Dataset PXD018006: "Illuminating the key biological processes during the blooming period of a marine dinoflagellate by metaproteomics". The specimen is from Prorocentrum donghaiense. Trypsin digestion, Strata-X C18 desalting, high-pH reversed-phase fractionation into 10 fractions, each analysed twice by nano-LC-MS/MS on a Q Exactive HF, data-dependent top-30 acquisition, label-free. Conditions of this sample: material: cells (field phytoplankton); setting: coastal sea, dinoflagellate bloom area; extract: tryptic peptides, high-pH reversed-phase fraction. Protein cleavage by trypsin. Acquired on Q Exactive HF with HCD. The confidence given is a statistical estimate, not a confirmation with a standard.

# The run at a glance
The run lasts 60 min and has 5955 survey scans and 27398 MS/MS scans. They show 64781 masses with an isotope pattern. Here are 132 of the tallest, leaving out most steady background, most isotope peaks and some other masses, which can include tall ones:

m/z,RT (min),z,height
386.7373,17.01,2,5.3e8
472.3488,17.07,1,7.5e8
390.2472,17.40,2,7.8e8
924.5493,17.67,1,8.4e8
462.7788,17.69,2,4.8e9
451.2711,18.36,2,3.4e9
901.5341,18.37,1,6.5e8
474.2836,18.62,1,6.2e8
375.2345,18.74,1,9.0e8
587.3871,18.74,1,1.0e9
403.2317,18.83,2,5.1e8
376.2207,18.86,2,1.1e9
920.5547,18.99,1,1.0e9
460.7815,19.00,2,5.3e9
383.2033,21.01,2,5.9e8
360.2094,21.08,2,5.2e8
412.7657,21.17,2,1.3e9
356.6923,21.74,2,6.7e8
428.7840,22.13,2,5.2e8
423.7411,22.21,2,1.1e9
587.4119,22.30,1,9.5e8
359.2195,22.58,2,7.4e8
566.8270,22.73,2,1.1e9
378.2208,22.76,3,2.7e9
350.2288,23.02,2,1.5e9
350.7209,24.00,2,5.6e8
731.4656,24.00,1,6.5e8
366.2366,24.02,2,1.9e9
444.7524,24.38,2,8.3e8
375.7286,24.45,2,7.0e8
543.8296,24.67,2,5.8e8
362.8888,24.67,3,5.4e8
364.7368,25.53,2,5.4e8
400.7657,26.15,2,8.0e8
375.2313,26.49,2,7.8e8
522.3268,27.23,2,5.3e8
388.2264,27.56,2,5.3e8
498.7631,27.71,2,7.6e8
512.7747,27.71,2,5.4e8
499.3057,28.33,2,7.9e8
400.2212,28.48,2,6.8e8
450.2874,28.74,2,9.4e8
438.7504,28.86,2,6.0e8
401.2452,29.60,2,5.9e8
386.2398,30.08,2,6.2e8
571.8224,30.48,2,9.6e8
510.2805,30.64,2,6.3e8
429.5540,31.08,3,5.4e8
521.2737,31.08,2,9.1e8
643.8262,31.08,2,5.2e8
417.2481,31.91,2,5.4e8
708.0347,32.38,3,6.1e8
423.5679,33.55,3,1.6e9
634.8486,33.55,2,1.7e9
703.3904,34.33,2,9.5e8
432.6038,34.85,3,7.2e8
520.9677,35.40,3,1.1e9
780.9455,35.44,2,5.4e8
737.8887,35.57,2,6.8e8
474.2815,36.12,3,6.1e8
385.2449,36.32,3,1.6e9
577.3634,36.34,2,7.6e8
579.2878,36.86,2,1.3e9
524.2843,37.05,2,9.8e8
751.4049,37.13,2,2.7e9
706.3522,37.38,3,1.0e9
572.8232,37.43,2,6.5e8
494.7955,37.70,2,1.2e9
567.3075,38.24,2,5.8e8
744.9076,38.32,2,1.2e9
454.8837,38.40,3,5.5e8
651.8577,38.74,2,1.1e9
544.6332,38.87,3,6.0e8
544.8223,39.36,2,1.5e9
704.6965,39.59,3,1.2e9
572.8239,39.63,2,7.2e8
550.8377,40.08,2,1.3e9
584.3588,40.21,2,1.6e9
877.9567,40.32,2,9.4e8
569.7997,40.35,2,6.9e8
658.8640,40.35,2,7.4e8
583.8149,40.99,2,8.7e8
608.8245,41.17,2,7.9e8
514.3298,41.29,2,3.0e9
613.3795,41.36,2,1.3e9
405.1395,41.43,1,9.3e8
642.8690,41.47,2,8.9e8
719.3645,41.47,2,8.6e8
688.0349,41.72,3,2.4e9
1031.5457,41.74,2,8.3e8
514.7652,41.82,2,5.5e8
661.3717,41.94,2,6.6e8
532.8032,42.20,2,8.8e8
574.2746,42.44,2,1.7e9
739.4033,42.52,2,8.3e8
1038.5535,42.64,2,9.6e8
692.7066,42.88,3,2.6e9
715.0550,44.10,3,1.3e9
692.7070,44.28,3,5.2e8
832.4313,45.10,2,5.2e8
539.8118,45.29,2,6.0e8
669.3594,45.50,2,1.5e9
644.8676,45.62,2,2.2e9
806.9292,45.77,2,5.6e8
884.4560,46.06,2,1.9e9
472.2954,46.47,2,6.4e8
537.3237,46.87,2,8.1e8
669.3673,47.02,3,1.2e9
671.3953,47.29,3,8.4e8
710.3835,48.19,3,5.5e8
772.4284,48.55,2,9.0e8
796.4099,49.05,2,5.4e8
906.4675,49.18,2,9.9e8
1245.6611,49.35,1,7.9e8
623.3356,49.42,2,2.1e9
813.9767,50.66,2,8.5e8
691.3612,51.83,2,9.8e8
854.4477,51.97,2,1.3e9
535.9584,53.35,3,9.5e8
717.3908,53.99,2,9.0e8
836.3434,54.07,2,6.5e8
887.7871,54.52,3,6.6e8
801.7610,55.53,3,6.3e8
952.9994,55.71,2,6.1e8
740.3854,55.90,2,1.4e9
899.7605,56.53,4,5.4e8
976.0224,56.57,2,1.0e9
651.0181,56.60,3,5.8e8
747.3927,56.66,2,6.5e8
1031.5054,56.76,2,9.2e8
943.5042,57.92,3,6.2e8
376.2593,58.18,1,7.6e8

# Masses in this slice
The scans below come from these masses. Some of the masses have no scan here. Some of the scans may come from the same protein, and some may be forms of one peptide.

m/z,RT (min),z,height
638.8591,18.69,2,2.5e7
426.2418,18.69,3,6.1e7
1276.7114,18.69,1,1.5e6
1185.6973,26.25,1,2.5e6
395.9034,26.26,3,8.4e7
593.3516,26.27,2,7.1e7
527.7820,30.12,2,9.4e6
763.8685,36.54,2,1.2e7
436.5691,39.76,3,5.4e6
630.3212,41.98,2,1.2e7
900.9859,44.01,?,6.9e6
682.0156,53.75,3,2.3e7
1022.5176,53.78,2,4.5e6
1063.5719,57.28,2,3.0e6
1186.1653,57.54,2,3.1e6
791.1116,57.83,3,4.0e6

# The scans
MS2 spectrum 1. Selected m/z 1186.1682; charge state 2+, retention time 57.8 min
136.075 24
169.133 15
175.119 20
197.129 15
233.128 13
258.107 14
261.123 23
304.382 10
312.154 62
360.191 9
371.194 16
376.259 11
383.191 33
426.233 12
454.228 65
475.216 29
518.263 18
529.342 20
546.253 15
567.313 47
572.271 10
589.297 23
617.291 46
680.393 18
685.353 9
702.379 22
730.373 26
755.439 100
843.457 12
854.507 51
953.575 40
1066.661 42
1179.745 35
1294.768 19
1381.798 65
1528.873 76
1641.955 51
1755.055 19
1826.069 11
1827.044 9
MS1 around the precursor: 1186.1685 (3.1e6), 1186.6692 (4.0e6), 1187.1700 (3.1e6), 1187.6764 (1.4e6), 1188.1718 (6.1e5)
Match: YPVDAAILFSDILVVPEALGIR
Confidence in the match: high
Alternatives: -
Protein: Uroporphyrinogen decarboxylase (URO-D) domain-containing protein (PCOR1329_LOCUS36692, A0ABN9T8T9, Prorocentrum cordatum)
Fragment ions:
175.119	y1
529.342	y5
755.439	y7
854.507	y8
953.575	y9
1066.661	y10
1179.745	y11
1294.768	y12
1381.798	y13
1528.873	y14
1641.955	y15
1755.055	y16
1826.069	y17
261.123	b2
360.191	b3
475.216	b4
546.253	b5
617.291	b6
730.373	b7
843.457	b8
233.128	a2
518.263	a5
589.297	a6
702.379	a7
169.133	int. PV-CO
197.129	int. PV
258.107	int. DAA
312.154	int. PVD
371.194	int. DAAI
383.191	int. PVDA
454.228	int. PVDAA
567.313	int. PVDAAI
136.075	immonium Y

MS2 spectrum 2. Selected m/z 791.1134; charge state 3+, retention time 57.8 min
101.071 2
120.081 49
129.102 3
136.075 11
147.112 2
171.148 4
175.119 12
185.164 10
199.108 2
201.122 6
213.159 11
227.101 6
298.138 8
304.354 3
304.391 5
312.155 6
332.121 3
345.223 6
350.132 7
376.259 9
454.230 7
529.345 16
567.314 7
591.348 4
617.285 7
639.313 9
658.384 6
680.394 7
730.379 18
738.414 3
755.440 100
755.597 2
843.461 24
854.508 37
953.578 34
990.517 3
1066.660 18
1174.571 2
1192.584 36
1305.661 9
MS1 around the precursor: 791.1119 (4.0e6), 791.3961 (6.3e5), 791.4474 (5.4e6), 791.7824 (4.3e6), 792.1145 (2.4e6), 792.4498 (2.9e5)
The same neutral mass as scan 1, at another charge and at about the same time. Recurring here: that scan's b7, b8, y1, y5, y7, y8, y9 and y10.
Match: YPVDAAILFSDILVVPEALGIR
Confidence in the match: high
Alternatives: -
Protein: Uroporphyrinogen decarboxylase (URO-D) domain-containing protein (PCOR1329_LOCUS36692, A0ABN9T8T9, Prorocentrum cordatum)
Fragment ions:
175.119	y1
345.223	y3
529.345	y5
658.384	y6
755.440	y7
854.508	y8
953.578	y9
1066.660	y10
617.285	b6
730.379	b7
843.461	b8
990.517	b9
1192.584	b11
1305.661	b12
738.414	y7-NH3
1174.571	b11-H2O
185.164	int. LV-CO
199.108	int. PE-CO
213.159	int. LV
227.101	int. PE
298.138	int. PEA
312.155	int. PVD
332.121	int. FSD-H2O
350.132	int. FSD
454.230	int. PVDAA
567.314	int. PVDAAI
120.081	immonium F
136.075	immonium Y

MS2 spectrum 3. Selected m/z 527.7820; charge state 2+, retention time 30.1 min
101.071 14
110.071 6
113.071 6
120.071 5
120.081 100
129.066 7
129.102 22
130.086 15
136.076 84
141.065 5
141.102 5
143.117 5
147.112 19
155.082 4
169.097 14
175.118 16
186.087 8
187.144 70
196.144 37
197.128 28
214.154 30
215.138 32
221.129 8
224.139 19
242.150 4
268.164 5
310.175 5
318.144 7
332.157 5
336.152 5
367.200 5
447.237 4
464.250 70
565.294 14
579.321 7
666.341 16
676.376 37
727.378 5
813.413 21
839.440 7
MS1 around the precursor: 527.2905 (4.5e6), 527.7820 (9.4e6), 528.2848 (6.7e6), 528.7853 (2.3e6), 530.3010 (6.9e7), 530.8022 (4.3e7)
Match: QLFTTPGYK
Confidence in the match: high
Alternatives: -
Protein: phosphoenolpyruvate carboxylase (PCOR1329_LOCUS59042, A0ABN9VP32, Prorocentrum cordatum)
Fragment ions:
147.112	y1
310.175	y2
367.200	y3
464.250	y4
565.294	y5
666.341	y6
813.413	y7
242.150	b2
129.102	y1-H2O
130.086	y1-NH3
224.139	b2-H2O
727.378	b7-H2O
101.071	a1
214.154	a2
155.082	int. PG
318.144	int. PGY
120.081	immonium F
136.076	immonium Y

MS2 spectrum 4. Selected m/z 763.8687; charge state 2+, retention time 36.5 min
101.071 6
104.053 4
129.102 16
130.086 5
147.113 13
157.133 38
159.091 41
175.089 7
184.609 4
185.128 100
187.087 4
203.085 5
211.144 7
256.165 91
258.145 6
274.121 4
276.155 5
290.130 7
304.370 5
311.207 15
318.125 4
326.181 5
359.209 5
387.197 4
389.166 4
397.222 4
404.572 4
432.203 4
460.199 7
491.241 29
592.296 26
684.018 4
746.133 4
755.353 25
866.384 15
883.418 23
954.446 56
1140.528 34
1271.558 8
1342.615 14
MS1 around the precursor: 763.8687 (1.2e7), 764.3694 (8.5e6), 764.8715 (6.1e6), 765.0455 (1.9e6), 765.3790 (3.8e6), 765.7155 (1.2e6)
Match: IAAMWAQYTSQEK
Confidence in the match: high
Alternatives: -
Protein: phosphoenolpyruvate carboxylase (PCOR1329_LOCUS59042, A0ABN9VP32, Prorocentrum cordatum)
Fragment ions:
147.113	y1
276.155	y2
491.241	y4
592.296	y5
755.353	y6
883.418	y7
954.446	y8
1140.528	y9
1271.558	y10
1342.615	y11
185.128	b2
256.165	b3
129.102	y1-H2O
130.086	y1-NH3
258.145	y2-H2O
866.384	y7-NH3
157.133	a2
175.089	int. AM-CO
203.085	int. AM
274.121	int. AAM
290.130	int. MW-CO
318.125	int. MW
389.166	int. AMW
460.199	int. AAMW
101.071	immonium Q
104.053	immonium M
159.091	immonium W

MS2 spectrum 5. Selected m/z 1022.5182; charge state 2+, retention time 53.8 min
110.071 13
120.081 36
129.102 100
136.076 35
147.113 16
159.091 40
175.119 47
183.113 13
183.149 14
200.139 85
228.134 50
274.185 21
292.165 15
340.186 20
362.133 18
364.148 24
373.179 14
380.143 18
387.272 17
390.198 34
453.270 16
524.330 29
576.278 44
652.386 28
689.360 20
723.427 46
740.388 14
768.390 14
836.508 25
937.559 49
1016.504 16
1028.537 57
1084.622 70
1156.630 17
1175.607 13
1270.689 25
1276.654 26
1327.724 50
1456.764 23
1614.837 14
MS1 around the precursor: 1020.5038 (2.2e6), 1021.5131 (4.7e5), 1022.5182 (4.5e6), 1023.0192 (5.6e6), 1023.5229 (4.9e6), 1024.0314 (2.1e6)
Match: KYSEFITFPIELWNEK
Confidence in the match: fairly high
Alternatives: -
Protein: Histidine kinase/HSP90-like ATPase domain-containing protein (PCOR1329_LOCUS72176, A0ABN9X1L7, Prorocentrum cordatum)
Fragment ions:
147.113	y1
390.198	y3
576.278	y4
689.360	y5
1028.537	y8
1175.607	y9
1276.654	y10
292.165	b2
768.390	b6
1016.504	b8
129.102	y1-H2O
340.186	int. PIE
362.133	int. YSE-H2O
364.148	int. SEF
380.143	int. YSE
453.270	int. PIEL
120.081	immonium F
136.076	immonium Y
159.091	immonium W

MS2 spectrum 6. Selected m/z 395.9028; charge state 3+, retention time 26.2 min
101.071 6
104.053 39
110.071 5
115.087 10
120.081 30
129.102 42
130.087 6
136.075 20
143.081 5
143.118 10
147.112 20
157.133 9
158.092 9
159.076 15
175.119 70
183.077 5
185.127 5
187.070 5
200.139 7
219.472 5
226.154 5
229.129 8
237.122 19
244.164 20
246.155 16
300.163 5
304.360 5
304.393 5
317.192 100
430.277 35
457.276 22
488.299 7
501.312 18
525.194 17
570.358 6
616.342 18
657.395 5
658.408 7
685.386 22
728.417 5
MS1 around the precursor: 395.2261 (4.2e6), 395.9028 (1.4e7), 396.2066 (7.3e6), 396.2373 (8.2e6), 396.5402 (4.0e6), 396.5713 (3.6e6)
Match: KLSAGIDAIAAR
Confidence in the match: high
Alternatives: -
Protein: Uncharacterized protein (PCOR1329_LOCUS34950, A0ABN9T2L5, Prorocentrum cordatum)
Fragment ions:
175.119	y1
246.155	y2
317.192	y3
430.277	y4
501.312	y5
616.342	y6
457.276	b5
570.358	b6
685.386	b7
158.092	y1-NH3
229.129	y2-NH3
300.163	y3-NH3
657.395	a7
115.087	int. AA-CO
143.081	int. AA
157.133	int. AI-CO
159.076	int. SA
185.127	int. AI
187.070	int. DA

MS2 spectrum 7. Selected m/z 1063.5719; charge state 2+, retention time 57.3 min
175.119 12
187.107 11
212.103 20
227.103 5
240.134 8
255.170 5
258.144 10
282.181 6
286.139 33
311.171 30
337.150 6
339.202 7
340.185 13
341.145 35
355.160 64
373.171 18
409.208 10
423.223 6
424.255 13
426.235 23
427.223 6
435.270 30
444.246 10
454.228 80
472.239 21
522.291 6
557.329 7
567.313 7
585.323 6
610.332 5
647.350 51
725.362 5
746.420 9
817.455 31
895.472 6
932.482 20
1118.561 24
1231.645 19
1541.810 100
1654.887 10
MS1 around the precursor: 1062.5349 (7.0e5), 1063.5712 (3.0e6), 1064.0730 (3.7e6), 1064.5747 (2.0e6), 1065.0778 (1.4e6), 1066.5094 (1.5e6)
Match: DGLSVIPNVLWDAVPDFLR
Confidence in the match: high
Alternatives: -
Protein: phosphoenolpyruvate carboxylase (PCOR1329_LOCUS59042, A0ABN9VP32, Prorocentrum cordatum)
Fragment ions:
175.119	y1
435.270	y3
647.350	y5
746.420	y6
817.455	y7
932.482	y8
1118.561	y9
1231.645	y10
1541.810	y13
1654.887	y14
286.139	b3
373.171	b4
472.239	b5
585.323	b6
355.160	b4-H2O
454.228	b5-H2O
567.313	b6-H2O
258.144	a3
444.246	a5
557.329	a6
187.107	int. SV
212.103	int. PN
311.171	int. PNV
424.255	int. VIPN
610.332	int. PNVLW
725.362	int. PNVLWD

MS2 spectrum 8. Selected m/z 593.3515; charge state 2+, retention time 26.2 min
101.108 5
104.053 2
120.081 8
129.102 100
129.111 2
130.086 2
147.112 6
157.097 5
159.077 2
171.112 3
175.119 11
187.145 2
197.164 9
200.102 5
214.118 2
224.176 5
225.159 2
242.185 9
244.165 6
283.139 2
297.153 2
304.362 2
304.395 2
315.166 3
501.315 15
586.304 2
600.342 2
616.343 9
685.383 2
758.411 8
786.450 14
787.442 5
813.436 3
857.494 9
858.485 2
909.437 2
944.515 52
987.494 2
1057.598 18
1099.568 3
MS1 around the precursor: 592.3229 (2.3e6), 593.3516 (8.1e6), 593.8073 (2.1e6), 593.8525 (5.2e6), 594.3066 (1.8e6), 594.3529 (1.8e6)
Same neutral mass as scan 6, in a different charge state and at about the same time. The peaks in common include scan 6's b7, y1, y5 and y6.
Match: KLSAGIDAIAAR
Confidence in the match: high
Alternatives: -
Protein: Uncharacterized protein (PCOR1329_LOCUS34950, A0ABN9T2L5, Prorocentrum cordatum)
Fragment ions:
175.119	y1
501.315	y5
616.343	y6
786.450	y8
857.494	y9
944.515	y10
1057.598	y11
242.185	b2
685.383	b7
224.176	b2-H2O
225.159	b2-NH3
101.108	a1
159.077	int. SA
171.112	int. GI

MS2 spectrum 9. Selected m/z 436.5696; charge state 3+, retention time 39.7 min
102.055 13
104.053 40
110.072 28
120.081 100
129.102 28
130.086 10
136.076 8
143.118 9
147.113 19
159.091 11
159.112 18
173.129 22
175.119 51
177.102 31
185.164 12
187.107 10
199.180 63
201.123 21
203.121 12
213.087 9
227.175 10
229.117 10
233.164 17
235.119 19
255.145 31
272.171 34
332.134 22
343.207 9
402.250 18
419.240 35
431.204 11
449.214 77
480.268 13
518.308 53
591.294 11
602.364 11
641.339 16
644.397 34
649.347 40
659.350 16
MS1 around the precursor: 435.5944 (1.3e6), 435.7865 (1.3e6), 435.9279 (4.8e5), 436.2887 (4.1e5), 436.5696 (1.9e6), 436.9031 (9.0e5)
Match: HPDVPLMVFPR
Confidence in the match: high
Alternatives: -
Protein: Uroporphyrinogen decarboxylase (URO-D) domain-containing protein (PCOR1329_LOCUS36692, A0ABN9T8T9, Prorocentrum cordatum)
Fragment ions:
175.119	y1
272.171	y2
419.240	y3
518.308	y4
649.347	y5
235.119	b2
449.214	b4
659.350	b6
255.145	y2-NH3
332.134	b3-H2O
431.204	b4-H2O
641.339	b6-H2O
213.087	int. PD
104.053	immonium M
110.072	immonium H
120.081	immonium F

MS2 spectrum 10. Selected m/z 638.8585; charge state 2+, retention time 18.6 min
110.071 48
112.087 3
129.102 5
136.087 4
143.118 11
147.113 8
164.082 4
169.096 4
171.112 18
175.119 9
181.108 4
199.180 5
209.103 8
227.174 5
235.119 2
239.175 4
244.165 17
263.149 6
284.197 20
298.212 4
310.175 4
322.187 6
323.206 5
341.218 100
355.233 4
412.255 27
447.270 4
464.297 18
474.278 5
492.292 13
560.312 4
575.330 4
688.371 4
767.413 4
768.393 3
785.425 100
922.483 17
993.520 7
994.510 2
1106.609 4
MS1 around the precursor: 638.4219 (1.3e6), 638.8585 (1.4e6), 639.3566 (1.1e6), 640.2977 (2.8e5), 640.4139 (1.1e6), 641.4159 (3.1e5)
Match: AVLAHPQGTIGGR
Confidence in the match: high
Alternatives: -
Protein: phosphoenolpyruvate carboxylase (PCOR1329_LOCUS59042, A0ABN9VP32, Prorocentrum cordatum)
Fragment ions:
175.119	y1
560.312	y6
688.371	y7
785.425	y8
922.483	y9
993.520	y10
1106.609	y11
171.112	b2
284.197	b3
355.233	b4
492.292	b5
767.413	y8-H2O
768.393	y8-NH3
474.278	b5-H2O
143.118	a2
464.297	a5
181.108	int. AH-CO
209.103	int. AH
235.119	int. HP
322.187	int. LAH
110.071	immonium H
112.087	immonium R-NH3

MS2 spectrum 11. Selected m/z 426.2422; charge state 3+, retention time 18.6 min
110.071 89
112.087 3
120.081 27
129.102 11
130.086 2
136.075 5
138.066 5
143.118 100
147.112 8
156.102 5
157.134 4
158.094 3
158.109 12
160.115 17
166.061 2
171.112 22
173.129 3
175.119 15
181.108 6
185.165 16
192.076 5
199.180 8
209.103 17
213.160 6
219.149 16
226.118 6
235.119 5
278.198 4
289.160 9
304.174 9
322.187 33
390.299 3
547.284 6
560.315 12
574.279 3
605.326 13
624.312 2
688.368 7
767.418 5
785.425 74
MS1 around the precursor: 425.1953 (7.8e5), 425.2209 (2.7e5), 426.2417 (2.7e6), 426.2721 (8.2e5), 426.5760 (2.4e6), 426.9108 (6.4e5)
Same neutral mass as scan 10, at another charge and at about the same time. Shared peaks include scan 10's b2, y1, y6, y7 and y8.
Match: AVLAHPQGTIGGR
Confidence in the match: high
Alternatives: -
Protein: phosphoenolpyruvate carboxylase (PCOR1329_LOCUS59042, A0ABN9VP32, Prorocentrum cordatum)
Fragment ions:
175.119	y1
289.160	y3
560.315	y6
688.368	y7
785.425	y8
171.112	b2
158.094	y1-NH3
767.418	y8-H2O
143.118	a2
181.108	int. AH-CO
185.165	int. VL-CO
209.103	int. AH
213.160	int. VL
226.118	int. PQ
235.119	int. HP
322.187	int. LAH
110.071	immonium H
112.087	immonium R-NH3

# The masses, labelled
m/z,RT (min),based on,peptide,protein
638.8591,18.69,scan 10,AVLAHPQGTIGGR,phosphoenolpyruvate carboxylase (A0ABN9VP32)
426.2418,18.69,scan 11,AVLAHPQGTIGGR,phosphoenolpyruvate carboxylase (A0ABN9VP32)
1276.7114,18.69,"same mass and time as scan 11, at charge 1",AVLAHPQGTIGGR,phosphoenolpyruvate carboxylase (A0ABN9VP32)
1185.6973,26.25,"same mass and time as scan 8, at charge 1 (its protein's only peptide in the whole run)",KLSAGIDAIAAR,Uncharacterized protein (A0ABN9T2L5) (rests on one peptide)
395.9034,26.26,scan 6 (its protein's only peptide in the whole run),KLSAGIDAIAAR,Uncharacterized protein (A0ABN9T2L5) (rests on one peptide)
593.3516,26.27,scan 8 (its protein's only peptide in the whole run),KLSAGIDAIAAR,Uncharacterized protein (A0ABN9T2L5) (rests on one peptide)
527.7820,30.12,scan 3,QLFTTPGYK,phosphoenolpyruvate carboxylase (A0ABN9VP32)
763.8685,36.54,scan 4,IAAMWAQYTSQEK,phosphoenolpyruvate carboxylase (A0ABN9VP32)
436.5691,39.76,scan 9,HPDVPLMVFPR,Uroporphyrinogen decarboxylase (URO-D) domain-containing protein (A0ABN9T8T9)
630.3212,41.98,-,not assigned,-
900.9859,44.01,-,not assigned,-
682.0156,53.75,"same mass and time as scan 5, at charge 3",KYSEFITFPIELWNEK,Histidine kinase/HSP90-like ATPase domain-containing protein (A0ABN9X1L7)
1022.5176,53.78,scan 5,KYSEFITFPIELWNEK,Histidine kinase/HSP90-like ATPase domain-containing protein (A0ABN9X1L7)
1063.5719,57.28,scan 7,DGLSVIPNVLWDAVPDFLR,phosphoenolpyruvate carboxylase (A0ABN9VP32)
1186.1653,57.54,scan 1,YPVDAAILFSDILVVPEALGIR,Uroporphyrinogen decarboxylase (URO-D) domain-containing protein (A0ABN9T8T9)
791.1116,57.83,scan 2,YPVDAAILFSDILVVPEALGIR,Uroporphyrinogen decarboxylase (URO-D) domain-containing protein (A0ABN9T8T9)

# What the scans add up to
- Scans 1, 2 and 9: 2 peptides of Uroporphyrinogen decarboxylase (URO-D) domain-containing protein (PCOR1329_LOCUS36692, A0ABN9T8T9, Prorocentrum cordatum). These scans cover residues 341-362 and 523-533 of its 651 residues.
- Scans 3, 4, 7, 10 and 11: 4 peptides of phosphoenolpyruvate carboxylase (PCOR1329_LOCUS59042, A0ABN9VP32, Prorocentrum cordatum). These scans cover residues 274-292, 609-617, 640-652 and 685-697 of its 981 residues.